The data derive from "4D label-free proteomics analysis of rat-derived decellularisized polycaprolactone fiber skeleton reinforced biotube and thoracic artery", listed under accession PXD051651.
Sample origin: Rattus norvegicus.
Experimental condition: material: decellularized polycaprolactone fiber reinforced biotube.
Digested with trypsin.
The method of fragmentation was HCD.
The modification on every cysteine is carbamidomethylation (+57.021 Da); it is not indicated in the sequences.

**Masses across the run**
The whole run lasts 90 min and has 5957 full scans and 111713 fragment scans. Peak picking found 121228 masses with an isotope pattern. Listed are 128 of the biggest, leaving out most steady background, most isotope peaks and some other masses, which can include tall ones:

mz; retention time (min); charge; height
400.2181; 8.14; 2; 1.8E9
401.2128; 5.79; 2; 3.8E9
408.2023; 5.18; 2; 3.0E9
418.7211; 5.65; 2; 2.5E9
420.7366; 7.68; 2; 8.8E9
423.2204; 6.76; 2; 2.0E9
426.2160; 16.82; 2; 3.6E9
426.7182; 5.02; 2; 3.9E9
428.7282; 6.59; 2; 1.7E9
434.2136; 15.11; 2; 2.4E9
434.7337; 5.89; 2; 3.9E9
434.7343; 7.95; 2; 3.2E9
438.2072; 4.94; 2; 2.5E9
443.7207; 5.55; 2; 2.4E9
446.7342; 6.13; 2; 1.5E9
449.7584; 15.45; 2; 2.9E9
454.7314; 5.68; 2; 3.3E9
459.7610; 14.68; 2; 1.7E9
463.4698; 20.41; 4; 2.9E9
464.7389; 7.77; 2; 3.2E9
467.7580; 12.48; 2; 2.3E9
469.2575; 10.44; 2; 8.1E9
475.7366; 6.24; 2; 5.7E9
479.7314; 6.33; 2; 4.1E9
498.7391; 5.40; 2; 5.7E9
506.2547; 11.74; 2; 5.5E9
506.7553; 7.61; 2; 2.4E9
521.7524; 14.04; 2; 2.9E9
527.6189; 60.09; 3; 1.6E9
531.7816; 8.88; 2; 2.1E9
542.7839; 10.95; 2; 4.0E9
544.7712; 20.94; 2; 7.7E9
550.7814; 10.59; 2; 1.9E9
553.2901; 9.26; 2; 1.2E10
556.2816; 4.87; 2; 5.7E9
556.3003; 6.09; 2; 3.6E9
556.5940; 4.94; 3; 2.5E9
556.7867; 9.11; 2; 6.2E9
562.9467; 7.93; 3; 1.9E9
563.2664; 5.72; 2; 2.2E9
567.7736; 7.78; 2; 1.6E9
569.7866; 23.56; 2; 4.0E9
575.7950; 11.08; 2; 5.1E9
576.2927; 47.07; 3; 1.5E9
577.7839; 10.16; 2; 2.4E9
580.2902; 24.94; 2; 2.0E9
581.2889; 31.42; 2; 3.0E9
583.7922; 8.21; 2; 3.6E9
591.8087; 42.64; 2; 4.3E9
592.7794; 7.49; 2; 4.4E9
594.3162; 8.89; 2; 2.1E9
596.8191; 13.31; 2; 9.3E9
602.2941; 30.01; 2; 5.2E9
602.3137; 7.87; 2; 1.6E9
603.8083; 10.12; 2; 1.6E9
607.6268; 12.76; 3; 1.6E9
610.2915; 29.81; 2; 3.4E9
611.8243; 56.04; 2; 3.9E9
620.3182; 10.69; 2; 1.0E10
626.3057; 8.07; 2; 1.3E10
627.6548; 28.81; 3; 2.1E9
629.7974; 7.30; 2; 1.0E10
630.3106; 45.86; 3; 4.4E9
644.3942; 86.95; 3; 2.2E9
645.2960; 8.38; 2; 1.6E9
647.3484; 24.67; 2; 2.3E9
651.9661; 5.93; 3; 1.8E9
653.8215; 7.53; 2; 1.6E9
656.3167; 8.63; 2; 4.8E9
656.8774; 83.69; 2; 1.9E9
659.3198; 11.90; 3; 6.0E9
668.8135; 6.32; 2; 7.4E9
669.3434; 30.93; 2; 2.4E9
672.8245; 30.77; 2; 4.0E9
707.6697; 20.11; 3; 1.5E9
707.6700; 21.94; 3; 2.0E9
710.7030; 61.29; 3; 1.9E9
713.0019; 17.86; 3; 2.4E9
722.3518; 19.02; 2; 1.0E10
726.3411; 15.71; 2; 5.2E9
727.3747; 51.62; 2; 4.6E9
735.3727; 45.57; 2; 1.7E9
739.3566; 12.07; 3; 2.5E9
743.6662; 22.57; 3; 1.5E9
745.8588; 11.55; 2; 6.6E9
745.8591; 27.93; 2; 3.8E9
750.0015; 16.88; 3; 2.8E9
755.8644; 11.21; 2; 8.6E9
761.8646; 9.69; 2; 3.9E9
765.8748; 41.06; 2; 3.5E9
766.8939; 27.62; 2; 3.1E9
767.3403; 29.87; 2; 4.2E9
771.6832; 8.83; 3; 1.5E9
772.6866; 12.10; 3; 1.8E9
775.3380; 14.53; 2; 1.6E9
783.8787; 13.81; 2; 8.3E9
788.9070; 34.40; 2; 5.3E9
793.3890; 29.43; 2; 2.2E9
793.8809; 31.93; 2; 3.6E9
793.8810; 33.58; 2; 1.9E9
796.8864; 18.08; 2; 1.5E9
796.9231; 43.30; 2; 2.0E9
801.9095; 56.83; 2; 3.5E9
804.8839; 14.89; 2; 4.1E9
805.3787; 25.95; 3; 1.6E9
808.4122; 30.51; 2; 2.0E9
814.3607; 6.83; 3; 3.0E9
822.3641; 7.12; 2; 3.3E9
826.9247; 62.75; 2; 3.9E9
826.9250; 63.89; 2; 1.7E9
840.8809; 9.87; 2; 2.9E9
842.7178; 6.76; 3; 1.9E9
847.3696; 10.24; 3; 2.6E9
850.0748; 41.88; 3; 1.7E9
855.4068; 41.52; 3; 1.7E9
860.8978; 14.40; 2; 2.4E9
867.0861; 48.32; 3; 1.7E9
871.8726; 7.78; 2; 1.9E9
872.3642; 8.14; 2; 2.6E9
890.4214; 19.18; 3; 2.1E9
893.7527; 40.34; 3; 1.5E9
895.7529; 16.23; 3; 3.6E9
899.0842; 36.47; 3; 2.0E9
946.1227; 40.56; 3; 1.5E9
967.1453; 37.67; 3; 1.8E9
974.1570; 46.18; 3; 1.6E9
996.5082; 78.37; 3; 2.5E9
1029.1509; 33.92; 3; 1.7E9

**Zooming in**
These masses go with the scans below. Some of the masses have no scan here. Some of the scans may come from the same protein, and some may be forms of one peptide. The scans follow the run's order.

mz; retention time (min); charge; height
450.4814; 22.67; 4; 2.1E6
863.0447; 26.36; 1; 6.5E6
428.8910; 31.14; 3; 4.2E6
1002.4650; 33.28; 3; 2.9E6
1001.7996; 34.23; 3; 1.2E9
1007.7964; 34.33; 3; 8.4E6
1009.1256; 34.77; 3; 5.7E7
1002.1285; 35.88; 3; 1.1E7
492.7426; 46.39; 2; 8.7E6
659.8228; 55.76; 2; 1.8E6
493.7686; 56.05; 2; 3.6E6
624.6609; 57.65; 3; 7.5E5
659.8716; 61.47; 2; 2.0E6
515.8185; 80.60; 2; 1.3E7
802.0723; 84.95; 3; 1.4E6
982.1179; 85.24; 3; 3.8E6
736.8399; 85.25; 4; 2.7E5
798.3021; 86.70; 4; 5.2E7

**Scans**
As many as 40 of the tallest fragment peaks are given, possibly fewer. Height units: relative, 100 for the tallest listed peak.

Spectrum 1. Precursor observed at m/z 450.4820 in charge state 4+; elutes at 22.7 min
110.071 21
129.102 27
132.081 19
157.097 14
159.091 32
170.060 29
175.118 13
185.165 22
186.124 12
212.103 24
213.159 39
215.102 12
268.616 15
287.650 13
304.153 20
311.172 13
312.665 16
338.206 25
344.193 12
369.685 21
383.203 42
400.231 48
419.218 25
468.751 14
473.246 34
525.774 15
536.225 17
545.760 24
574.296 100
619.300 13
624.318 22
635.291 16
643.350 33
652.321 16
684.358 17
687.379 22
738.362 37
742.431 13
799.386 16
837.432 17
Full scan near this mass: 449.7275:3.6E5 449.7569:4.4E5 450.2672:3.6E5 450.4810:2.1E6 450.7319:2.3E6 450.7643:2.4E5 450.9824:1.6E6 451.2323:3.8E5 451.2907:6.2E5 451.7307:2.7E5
Top candidate: WATHGVPNVVNSHPQR [0.99]
From: Glutamine--fructose-6-phosphate aminotransferase [isomerizing] 2 (Gfpt2, Q4KMC4)
Annotated peaks:
110.071 21 Imm-H
129.102 27 int. GV-CO
132.081 19 ?
157.097 14 int. GV
159.091 32 Imm-W
170.060 29 ?
175.118 13 y1
185.165 22 ?
186.124 12 ?
212.103 24 int. PN
213.159 39 ?
215.102 12 ?
268.616 15 ?
287.650 13 ?
304.153 20 y5-NH3++
311.172 13 int. VPN
312.665 16 y5++
338.206 25 ?
344.193 12 ?
369.685 21 y6++
383.203 42 y10+++
400.231 48 y3
419.218 25 y7++
468.751 14 y8++
473.246 34 ?
525.774 15 y9++
536.225 17 ?
545.760 24 ?
574.296 100 y10++
619.300 13 ?
624.318 22 y5
635.291 16 ?
643.350 33 ?
652.321 16 b6
684.358 17 ?
687.379 22 ?
738.362 37 y6
742.431 13 ?
799.386 16 ?
837.432 17 y7

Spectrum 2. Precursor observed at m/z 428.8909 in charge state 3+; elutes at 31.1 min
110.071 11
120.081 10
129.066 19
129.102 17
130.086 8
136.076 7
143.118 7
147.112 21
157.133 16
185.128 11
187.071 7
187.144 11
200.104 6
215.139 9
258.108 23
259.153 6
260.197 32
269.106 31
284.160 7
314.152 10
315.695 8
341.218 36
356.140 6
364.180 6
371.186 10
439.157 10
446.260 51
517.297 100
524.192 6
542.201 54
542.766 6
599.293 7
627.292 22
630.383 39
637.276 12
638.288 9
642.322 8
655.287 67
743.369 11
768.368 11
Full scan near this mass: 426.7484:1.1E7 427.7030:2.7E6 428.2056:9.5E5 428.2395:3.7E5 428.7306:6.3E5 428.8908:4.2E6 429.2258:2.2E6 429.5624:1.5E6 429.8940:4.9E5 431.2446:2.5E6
Top candidate: MHSEGILAGELK [0.99]
From: Glutamine--fructose-6-phosphate aminotransferase [isomerizing] 2 (Gfpt2, Q4KMC4) (or a close relative)
Annotated peaks:
110.071 11 Imm-H
120.081 10 ?
129.066 19 int. AG
129.102 17 y1-H2O
130.086 8 y1-NH3
136.076 7 ?
143.118 7 ?
147.112 21 y1
157.133 16 int. LA-CO
185.128 11 int. LA
187.071 7 int. EG
187.144 11 ?
200.104 6 ?
215.139 9 ?
258.108 23 int. AGE
259.153 6 y5++
260.197 32 y2
269.106 31 b2
284.160 7 ?
314.152 10 ?
315.695 8 y6++
341.218 36 ?
356.140 6 b3
364.180 6 ?
371.186 10 ?
439.157 10 ?
446.260 51 y4
517.297 100 y5
524.192 6 b5-H2O
542.201 54 b5
542.766 6 ?
599.293 7 ?
627.292 22 a6
630.383 39 y6
637.276 12 b6-H2O
638.288 9 ?
642.322 8 ?
655.287 67 b6
743.369 11 ?
768.368 11 b7

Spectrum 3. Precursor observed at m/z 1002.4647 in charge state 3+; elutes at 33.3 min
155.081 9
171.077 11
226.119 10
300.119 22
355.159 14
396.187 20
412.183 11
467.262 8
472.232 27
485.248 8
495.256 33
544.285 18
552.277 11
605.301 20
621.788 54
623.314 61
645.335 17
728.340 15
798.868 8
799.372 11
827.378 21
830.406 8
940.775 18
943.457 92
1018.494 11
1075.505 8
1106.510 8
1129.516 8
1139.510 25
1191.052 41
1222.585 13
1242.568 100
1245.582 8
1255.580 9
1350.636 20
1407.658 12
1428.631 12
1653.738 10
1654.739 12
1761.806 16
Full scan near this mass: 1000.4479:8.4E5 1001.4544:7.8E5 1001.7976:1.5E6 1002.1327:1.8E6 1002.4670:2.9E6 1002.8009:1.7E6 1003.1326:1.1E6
Top candidate: LAPTEASCQGVQCPPGQRCQMESGKAR picked at isotope +2 [0.30]; alternatively none of these [0.70]
From: Mucin-2 (Fcgbpl1, F7EZQ4), if the peptide is right
Annotated peaks:
155.081 9 ?
171.077 11 ?
226.119 10 ?
300.119 22 ?
355.159 14 ?
396.187 20 ?
412.183 11 ?
467.262 8 ?
472.232 27 ?
485.248 8 ?
495.256 33 ?
544.285 18 ?
552.277 11 ?
605.301 20 ?
621.788 54 ?
623.314 61 ?
645.335 17 ?
728.340 15 ?
798.868 8 ?
799.372 11 ?
827.378 21 ?
830.406 8 ?
940.775 18 ?
943.457 92 ?
1018.494 11 ?
1075.505 8 ?
1106.510 8 ?
1129.516 8 ?
1139.510 25 ?
1191.052 41 ?
1222.585 13 y10
1242.568 100 b12
1245.582 8 ?
1255.580 9 ?
1350.636 20 y11
1407.658 12 y12
1428.631 12 ?
1653.738 10 b16
1654.739 12 b16 13C
1761.806 16 y15

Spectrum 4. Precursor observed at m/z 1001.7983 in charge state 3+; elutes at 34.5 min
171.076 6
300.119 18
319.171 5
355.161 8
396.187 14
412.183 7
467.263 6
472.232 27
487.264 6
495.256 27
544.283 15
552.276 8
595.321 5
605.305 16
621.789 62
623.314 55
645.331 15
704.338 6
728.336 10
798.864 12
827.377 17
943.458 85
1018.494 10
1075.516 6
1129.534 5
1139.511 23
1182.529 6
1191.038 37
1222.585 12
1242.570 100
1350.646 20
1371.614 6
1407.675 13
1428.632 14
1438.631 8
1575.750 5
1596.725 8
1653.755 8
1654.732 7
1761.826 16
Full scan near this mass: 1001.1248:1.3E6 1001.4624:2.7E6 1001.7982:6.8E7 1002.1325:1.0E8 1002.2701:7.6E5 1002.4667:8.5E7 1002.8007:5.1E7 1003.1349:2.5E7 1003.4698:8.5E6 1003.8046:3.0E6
Top candidate: no peptide assigned

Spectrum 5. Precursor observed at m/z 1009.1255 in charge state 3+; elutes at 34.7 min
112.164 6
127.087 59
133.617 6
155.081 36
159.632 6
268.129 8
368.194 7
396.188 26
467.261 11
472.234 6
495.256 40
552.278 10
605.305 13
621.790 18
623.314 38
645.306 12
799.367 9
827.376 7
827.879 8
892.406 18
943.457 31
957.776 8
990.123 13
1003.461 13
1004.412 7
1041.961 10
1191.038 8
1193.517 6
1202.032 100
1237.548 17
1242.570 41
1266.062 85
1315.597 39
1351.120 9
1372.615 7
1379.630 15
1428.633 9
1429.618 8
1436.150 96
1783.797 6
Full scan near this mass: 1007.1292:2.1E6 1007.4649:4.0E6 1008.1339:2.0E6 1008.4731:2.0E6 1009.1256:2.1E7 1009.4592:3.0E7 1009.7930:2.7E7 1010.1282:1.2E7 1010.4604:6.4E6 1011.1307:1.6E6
Top candidate: no peptide assigned

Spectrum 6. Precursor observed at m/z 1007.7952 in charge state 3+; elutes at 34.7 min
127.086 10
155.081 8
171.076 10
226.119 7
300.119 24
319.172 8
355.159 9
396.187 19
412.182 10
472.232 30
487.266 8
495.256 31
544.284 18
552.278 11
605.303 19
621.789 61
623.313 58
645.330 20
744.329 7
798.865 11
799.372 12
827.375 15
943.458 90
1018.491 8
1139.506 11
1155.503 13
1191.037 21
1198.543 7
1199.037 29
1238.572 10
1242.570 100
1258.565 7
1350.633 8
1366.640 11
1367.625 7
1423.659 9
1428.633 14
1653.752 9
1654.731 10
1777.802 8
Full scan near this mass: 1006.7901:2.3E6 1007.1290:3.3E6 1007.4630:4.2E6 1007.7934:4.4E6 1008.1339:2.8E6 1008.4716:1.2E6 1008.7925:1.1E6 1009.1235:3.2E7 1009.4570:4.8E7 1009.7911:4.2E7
Top candidate: LAPTEASCQGVQCPPGQRCQM(+15.99)ESGKAR picked at isotope +2 [0.20]; alternatively LAPTEASCQGVQCPP(+15.99)GQRCQMESGKAR picked at isotope +2 [0.15]; alternatively none of these [0.65]
Too few site-determining ions to place the modification firmly.
From: Mucin-2 (Fcgbpl1, F7EZQ4), if the peptide is right
Annotated peaks (first sequence):
127.086 10 ?
155.081 8 ?
171.076 10 ?
226.119 7 ?
300.119 24 ?
319.172 8 ?
355.159 9 ?
396.187 19 ?
412.182 10 ?
472.232 30 ?
487.266 8 ?
495.256 31 ?
544.284 18 ?
552.278 11 ?
605.303 19 ?
621.789 61 ?
623.313 58 ?
645.330 20 ?
744.329 7 ?
798.865 11 ?
799.372 12 ?
827.375 15 ?
943.458 90 ?
1018.491 8 ?
1139.506 11 ?
1155.503 13 ?
1191.037 21 ?
1198.543 7 ?
1199.037 29 ?
1238.572 10 y10
1242.570 100 b12
1258.565 7 ?
1350.633 8 ?
1366.640 11 y11
1367.625 7 ?
1423.659 9 y12
1428.633 14 ?
1653.752 9 b16
1654.731 10 ?
1777.802 8 y15

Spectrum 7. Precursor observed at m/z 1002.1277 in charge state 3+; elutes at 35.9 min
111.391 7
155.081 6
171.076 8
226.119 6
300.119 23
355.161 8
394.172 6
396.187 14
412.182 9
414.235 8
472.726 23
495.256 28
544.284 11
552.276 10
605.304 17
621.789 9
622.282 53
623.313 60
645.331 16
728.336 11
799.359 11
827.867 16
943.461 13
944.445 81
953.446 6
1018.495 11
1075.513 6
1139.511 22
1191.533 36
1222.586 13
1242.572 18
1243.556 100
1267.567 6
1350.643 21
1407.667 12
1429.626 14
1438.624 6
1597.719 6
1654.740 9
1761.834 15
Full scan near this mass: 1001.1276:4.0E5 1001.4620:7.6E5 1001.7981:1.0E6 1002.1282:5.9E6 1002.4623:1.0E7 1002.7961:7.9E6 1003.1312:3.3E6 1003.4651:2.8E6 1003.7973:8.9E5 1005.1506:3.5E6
Top candidate: unassigned

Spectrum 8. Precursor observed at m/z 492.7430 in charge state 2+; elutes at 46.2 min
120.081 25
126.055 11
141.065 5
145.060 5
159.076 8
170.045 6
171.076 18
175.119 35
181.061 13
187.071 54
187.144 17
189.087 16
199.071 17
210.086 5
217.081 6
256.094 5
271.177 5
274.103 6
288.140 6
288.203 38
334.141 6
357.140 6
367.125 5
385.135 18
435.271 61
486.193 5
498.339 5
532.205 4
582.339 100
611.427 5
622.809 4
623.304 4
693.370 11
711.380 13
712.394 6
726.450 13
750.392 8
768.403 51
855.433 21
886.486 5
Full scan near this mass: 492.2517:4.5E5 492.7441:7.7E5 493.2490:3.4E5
Top candidate: ESGEFFLR [0.99]
From: Collagen alpha-1(XV) chain (Col15a1, A6IJD5)
Annotated peaks:
120.081 25 Imm-F
126.055 11 ?
141.065 5 ?
145.060 5 int. SG
159.076 8 int. GE-CO
170.045 6 ?
171.076 18 ?
175.119 35 y1
181.061 13 ?
187.071 54 int. GE
187.144 17 ?
189.087 16 a2
199.071 17 b2-H2O
210.086 5 ?
217.081 6 b2
256.094 5 b3-H2O
271.177 5 y2-NH3
274.103 6 b3
288.140 6 ?
288.203 38 y2
334.141 6 int. GEF
357.140 6 ?
367.125 5 ?
385.135 18 b4-H2O
435.271 61 y3
486.193 5 ?
498.339 5 ?
532.205 4 b5-H2O
582.339 100 y4
611.427 5 ?
622.809 4 ?
623.304 4 ?
693.370 11 y5-H2O
711.380 13 y5
712.394 6 ?
726.450 13 ?
750.392 8 y6-H2O
768.403 51 y6
855.433 21 y7
886.486 5 ?

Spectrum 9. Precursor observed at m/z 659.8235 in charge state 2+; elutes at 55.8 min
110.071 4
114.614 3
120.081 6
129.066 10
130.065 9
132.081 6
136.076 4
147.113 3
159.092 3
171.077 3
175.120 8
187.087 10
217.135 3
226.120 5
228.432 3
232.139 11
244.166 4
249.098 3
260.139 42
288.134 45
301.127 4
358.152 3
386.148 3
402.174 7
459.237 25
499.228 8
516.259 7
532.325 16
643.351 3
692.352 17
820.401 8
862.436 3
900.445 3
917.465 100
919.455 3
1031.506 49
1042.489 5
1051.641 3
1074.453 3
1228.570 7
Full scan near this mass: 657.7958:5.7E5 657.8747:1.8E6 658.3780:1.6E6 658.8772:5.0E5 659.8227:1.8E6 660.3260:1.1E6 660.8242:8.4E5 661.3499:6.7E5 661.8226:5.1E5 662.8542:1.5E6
Top candidate: TWNPQCPIFR [0.99]
From: P2X purinoceptor 7 (P2rx7, Q64663)
Annotated peaks:
110.071 4 ?
114.614 3 ?
120.081 6 Imm-F
129.066 10 ?
130.065 9 ?
132.081 6 ?
136.076 4 ?
147.113 3 ?
159.092 3 Imm-W
171.077 3 ?
175.120 8 y1
187.087 10 ?
217.135 3 ?
226.120 5 int. PQ
228.432 3 ?
232.139 11 ?
244.166 4 ?
249.098 3 ?
260.139 42 a2
288.134 45 b2
301.127 4 int. WN
358.152 3 ?
386.148 3 int. PQC
402.174 7 b3
459.237 25 y7++
499.228 8 b4
516.259 7 y8++
532.325 16 y4
643.351 3 ?
692.352 17 y5
820.401 8 y6
862.436 3 ?
900.445 3 y7-NH3
917.465 100 y7
919.455 3 ?
1031.506 49 y8
1042.489 5 ?
1051.641 3 ?
1074.453 3 ?
1228.570 7 ?

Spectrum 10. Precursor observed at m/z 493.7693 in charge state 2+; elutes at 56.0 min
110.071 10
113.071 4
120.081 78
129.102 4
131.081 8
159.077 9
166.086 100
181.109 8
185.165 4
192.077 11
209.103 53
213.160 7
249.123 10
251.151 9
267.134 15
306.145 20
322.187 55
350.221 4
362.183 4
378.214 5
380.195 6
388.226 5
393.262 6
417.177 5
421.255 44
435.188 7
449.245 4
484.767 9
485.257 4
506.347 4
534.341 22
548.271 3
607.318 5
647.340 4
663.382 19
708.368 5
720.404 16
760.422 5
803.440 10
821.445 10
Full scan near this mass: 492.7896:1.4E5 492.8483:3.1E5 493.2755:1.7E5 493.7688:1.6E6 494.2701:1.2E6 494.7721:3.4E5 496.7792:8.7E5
Top candidate: AHLVIEGTF [0.99]
From: Collagen alpha-1(XV) chain (Col15a1, A6IJD5)
Annotated peaks:
110.071 10 Imm-H
113.071 4 ?
120.081 78 Imm-F
129.102 4 ?
131.081 8 int. GT-CO
159.077 9 int. GT
166.086 100 y1
181.109 8 a2
185.165 4 int. LV-CO
192.077 11 ?
209.103 53 b2
213.160 7 int. LV
249.123 10 y2-H2O
251.151 9 int. HL
267.134 15 y2
306.145 20 y3-H2O
322.187 55 b3
350.221 4 int. HLV
362.183 4 ?
378.214 5 ?
380.195 6 ?
388.226 5 ?
393.262 6 a4
417.177 5 ?
421.255 44 b4
435.188 7 y4-H2O
449.245 4 y8-H2O++
484.767 9 prec-H2O++
485.257 4 prec-NH3++
506.347 4 a5
534.341 22 b5
548.271 3 y5-H2O
607.318 5 ?
647.340 4 y6-H2O
663.382 19 b6
708.368 5 ?
720.404 16 b7
760.422 5 y7-H2O
803.440 10 b8-H2O
821.445 10 b8

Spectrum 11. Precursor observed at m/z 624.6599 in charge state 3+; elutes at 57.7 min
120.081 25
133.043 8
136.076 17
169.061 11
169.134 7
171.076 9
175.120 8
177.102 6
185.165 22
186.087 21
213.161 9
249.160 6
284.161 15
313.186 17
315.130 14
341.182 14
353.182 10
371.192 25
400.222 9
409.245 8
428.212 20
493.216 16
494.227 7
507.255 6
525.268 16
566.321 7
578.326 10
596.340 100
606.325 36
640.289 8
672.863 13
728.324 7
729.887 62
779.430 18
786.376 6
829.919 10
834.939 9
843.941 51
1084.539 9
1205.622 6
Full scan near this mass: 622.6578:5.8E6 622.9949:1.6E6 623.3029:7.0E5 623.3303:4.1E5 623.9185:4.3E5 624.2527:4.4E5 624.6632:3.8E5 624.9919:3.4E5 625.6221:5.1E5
Top candidate: GQEVPRPQTDFLELSR [0.90]
From: P2X purinoceptor 7 (P2rx7, Q64663)
Annotated peaks:
120.081 25 Imm-F
133.043 8 ?
136.076 17 ?
169.061 11 b2-NH3
169.134 7 ?
171.076 9 ?
175.120 8 y1
177.102 6 ?
185.165 22 ?
186.087 21 b2
213.161 9 ?
249.160 6 ?
284.161 15 ?
313.186 17 ?
315.130 14 b3
341.182 14 ?
353.182 10 ?
371.192 25 ?
400.222 9 ?
409.245 8 ?
428.212 20 ?
493.216 16 ?
494.227 7 b5-NH3
507.255 6 ?
525.268 16 ?
566.321 7 ?
578.326 10 ?
596.340 100 ?
606.325 36 ?
640.289 8 ?
672.863 13 ?
728.324 7 ?
729.887 62 y12++
779.430 18 y13++
786.376 6 ?
829.919 10 ?
834.939 9 y14-H2O++
843.941 51 y14++
1084.539 9 ?
1205.622 6 y10

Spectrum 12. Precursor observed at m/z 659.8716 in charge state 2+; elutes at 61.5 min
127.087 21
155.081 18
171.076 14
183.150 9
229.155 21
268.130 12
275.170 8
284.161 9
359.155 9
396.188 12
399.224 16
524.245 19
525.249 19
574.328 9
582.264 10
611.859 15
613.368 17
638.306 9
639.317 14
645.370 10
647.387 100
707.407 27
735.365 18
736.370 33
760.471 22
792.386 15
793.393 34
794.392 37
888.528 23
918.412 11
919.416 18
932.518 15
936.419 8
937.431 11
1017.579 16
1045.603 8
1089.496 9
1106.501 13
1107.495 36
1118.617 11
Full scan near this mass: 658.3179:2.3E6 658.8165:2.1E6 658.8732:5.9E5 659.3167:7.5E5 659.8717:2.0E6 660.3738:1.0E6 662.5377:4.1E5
Top candidate: LSTEQIPVLYR [0.99]
From: Glutamine--fructose-6-phosphate aminotransferase [isomerizing] 2 (Gfpt2, Q4KMC4)
Annotated peaks:
127.087 21 ?
155.081 18 ?
171.076 14 ?
183.150 9 ?
229.155 21 ?
268.130 12 ?
275.170 8 ?
284.161 9 b3-H2O
359.155 9 int. TEQ
396.188 12 ?
399.224 16 ?
524.245 19 ?
525.249 19 ?
574.328 9 ?
582.264 10 ?
611.859 15 ?
613.368 17 ?
638.306 9 ?
639.317 14 ?
645.370 10 ?
647.387 100 y5
707.407 27 ?
735.365 18 ?
736.370 33 ?
760.471 22 y6
792.386 15 ?
793.393 34 ?
794.392 37 ?
888.528 23 y7
918.412 11 ?
919.416 18 ?
932.518 15 ?
936.419 8 ?
937.431 11 ?
1017.579 16 y8
1045.603 8 ?
1089.496 9 ?
1106.501 13 ?
1107.495 36 ?
1118.617 11 y9

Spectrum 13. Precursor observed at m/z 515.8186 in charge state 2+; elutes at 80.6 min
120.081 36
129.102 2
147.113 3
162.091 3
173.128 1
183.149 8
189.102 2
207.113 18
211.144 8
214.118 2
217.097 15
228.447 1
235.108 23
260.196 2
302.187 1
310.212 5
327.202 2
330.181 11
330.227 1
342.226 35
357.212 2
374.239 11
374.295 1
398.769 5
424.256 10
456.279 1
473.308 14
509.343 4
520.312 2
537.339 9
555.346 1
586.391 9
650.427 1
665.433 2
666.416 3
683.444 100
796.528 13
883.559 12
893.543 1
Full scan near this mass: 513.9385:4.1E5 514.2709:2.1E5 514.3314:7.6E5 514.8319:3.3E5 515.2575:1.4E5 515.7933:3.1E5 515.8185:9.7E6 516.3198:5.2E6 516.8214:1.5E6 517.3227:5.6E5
Top candidate: FSLPIVNLK [0.99]
From: Collagen alpha-1(XV) chain (Col15a1, A6IJD5)
Annotated peaks:
120.081 36 Imm-F
129.102 2 y1-H2O
147.113 3 y1
162.091 3 ?
173.128 1 ?
183.149 8 int. LP-CO
189.102 2 ?
207.113 18 a2
211.144 8 int. LP
214.118 2 int. VN
217.097 15 b2-H2O
228.447 1 ?
235.108 23 b2
260.196 2 y2
302.187 1 ?
310.212 5 int. PIV
327.202 2 int. IVN
330.181 11 b3-H2O
330.227 1 ?
342.226 35 y6++
357.212 2 y3-NH3
374.239 11 y3
374.295 1 ?
398.769 5 y7++
424.256 10 int. PIVN
456.279 1 y4-NH3
473.308 14 y4
509.343 4 ?
520.312 2 ?
537.339 9 int. PIVNL
555.346 1 ?
586.391 9 y5
650.427 1 ?
665.433 2 ?
666.416 3 y6-NH3
683.444 100 y6
796.528 13 y7
883.559 12 y8
893.543 1 ?

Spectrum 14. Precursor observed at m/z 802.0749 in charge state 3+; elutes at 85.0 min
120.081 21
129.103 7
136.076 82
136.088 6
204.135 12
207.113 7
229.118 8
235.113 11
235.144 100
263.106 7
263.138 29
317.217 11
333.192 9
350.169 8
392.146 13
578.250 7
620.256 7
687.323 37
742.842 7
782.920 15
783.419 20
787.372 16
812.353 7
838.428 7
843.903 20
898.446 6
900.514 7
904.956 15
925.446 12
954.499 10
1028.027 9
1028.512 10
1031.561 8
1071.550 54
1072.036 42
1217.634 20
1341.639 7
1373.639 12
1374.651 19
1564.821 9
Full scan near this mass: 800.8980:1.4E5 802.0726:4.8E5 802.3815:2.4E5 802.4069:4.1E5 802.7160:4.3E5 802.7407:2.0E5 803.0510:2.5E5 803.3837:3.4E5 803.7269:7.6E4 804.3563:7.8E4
Top candidate: YVSFVDEPHIWMVDQQLLGK [0.99]
From: P2X purinoceptor 7 (P2rx7, Q64663)
Annotated peaks:
120.081 21 Imm-F
129.103 7 y1-H2O
136.076 82 Imm-Y
136.088 6 ?
204.135 12 y2
207.113 7 ?
229.118 8 ?
235.113 11 ?
235.144 100 a2
263.106 7 ?
263.138 29 b2
317.217 11 y3
333.192 9 ?
350.169 8 b3
392.146 13 ?
578.250 7 ?
620.256 7 ?
687.323 37 b11++
742.842 7 ?
782.920 15 y13++
783.419 20 y13++ 13C
787.372 16 ?
812.353 7 ?
838.428 7 y14-H2O++
843.903 20 ?
898.446 6 ?
900.514 7 y8
904.956 15 y15++
925.446 12 ?
954.499 10 y16++
1028.027 9 y17++
1028.512 10 ?
1031.561 8 y9
1071.550 54 y18++
1072.036 42 ?
1217.634 20 y10
1341.639 7 ?
1373.639 12 b11
1374.651 19 b11 13C
1564.821 9 y13

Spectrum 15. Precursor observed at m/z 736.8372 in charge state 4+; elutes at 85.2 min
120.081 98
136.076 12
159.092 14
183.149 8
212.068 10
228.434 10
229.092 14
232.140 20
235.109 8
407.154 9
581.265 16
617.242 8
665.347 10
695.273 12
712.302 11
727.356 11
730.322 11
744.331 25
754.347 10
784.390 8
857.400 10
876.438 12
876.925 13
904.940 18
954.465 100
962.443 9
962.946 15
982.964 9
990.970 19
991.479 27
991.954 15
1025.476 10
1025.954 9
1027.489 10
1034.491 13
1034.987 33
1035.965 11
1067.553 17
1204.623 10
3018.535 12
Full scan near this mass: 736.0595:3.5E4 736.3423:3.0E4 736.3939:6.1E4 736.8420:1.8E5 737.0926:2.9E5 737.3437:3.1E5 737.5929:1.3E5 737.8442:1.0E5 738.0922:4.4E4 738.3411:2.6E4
Top candidate: NNWDSIFSGDGGQFNTHIPIYSFDGR [0.99]
From: Collagen alpha-1(XV) chain (Col15a1, A6IJD5)
Annotated peaks:
120.081 98 Imm-F
136.076 12 Imm-Y
159.092 14 Imm-W
183.149 8 ?
212.068 10 b2-NH3
228.434 10 ?
229.092 14 b2
232.140 20 y2
235.109 8 int. FS
407.154 9 int. FSGD
581.265 16 y5
617.242 8 b5
665.347 10 ?
695.273 12 ?
712.302 11 b6-H2O
727.356 11 ?
730.322 11 b6
744.331 25 y6
754.347 10 ?
784.390 8 ?
857.400 10 y7
876.438 12 y15++
876.925 13 ?
904.940 18 y16++
954.465 100 y8
962.443 9 y17++
962.946 15 y17++ 13C
982.964 9 ?
990.970 19 y18++
991.479 27 y18++ 13C
991.954 15 ?
1025.476 10 y19-H2O++
1025.954 9 y19-NH3++
1027.489 10 ?
1034.491 13 y19++
1034.987 33 ?
1035.965 11 b19-NH3++
1067.553 17 y9
1204.623 10 y10
3018.535 12 ?

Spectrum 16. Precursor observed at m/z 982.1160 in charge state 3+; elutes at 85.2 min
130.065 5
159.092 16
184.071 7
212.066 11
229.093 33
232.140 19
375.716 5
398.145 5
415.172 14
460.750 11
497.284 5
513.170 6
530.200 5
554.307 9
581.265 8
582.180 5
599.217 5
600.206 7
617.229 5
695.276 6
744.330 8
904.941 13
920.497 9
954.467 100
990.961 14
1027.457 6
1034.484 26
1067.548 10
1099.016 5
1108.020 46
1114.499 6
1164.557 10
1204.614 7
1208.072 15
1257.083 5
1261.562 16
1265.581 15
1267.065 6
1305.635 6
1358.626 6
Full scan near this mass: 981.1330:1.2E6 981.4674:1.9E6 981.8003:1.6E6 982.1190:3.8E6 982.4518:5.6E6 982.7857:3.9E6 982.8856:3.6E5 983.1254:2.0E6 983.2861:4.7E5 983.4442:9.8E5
The same neutral mass as scan 15, at another charge and at about the same time. The peaks in common include scan 15's y5, y6, y8, y9, y10, y16++, y18++ and y19++.
Top candidate: NNWDSIFSGDGGQFNTHIPIYSFDGR [0.99]
From: Collagen alpha-1(XV) chain (Col15a1, A6IJD5)
Annotated peaks:
130.065 5 ?
159.092 16 Imm-W
184.071 7 ?
212.066 11 b2-NH3
229.093 33 b2
232.140 19 y2
375.716 5 ?
398.145 5 b3-NH3
415.172 14 b3
460.750 11 ?
497.284 5 ?
513.170 6 b4-NH3
530.200 5 b4
554.307 9 ?
581.265 8 y5
582.180 5 ?
599.217 5 b5-H2O
600.206 7 b5-NH3
617.229 5 b5
695.276 6 ?
744.330 8 y6
904.941 13 y16++
920.497 9 ?
954.467 100 y8
990.961 14 y18++
1027.457 6 ?
1034.484 26 y19++
1067.548 10 y9
1099.016 5 y20-H2O++
1108.020 46 y20++
1114.499 6 ?
1164.557 10 y21++
1204.614 7 y10
1208.072 15 y22++
1257.083 5 y23-NH3++
1261.562 16 ?
1265.581 15 y23++
1267.065 6 ?
1305.635 6 ?
1358.626 6 y24++

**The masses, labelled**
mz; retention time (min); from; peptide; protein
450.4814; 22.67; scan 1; WATHGVPNVVNSHPQR; Gfpt2
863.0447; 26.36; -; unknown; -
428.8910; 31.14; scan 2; MHSEGILAGELK; Gfpt2 (or a close relative)
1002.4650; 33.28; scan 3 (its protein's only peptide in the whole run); LAPTEASCQGVQCPPGQRCQMESGKAR picked at isotope +2 (only a guess); Fcgbpl1, if the peptide is right (rests on one peptide)
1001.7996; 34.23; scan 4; unknown; -
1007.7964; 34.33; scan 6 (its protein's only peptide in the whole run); LAPTEASCQGVQCPPGQRCQM(+15.99)ESGKAR picked at isotope +2 (only a guess); Fcgbpl1, if the peptide is right (rests on one peptide)
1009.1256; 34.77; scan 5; unknown; -
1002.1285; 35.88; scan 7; unknown; -
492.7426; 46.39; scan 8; ESGEFFLR; Col15a1
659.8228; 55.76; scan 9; TWNPQCPIFR; P2rx7
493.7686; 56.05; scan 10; AHLVIEGTF; Col15a1
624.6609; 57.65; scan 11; GQEVPRPQTDFLELSR; P2rx7
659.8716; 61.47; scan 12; LSTEQIPVLYR; Gfpt2
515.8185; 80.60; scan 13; FSLPIVNLK; Col15a1
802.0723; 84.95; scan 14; YVSFVDEPHIWMVDQQLLGK; P2rx7
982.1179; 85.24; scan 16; NNWDSIFSGDGGQFNTHIPIYSFDGR; Col15a1
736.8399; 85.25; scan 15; NNWDSIFSGDGGQFNTHIPIYSFDGR; Col15a1
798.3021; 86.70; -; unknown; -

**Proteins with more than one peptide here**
- Scans 1, 2 and 12: 3 peptides of Glutamine--fructose-6-phosphate aminotransferase [isomerizing] 2 (Gfpt2, Q4KMC4). These scans cover residues 93-108, 214-224 and 566-577 of its 682 residues. 1 of the peptides could also come from a close relative.
- Scans 8, 10, 13, 15 and 16: 4 peptides of Collagen alpha-1(XV) chain (Col15a1, A6IJD5). These scans cover residues 1147-1155, 1160-1167, 1270-1278 and 1284-1309 of its 1387 residues.
- Scans 9, 11 and 14: 3 peptides of P2X purinoceptor 7 (P2rx7, Q64663). These scans cover residues 221-230, 400-419 and 426-441 of its 595 residues.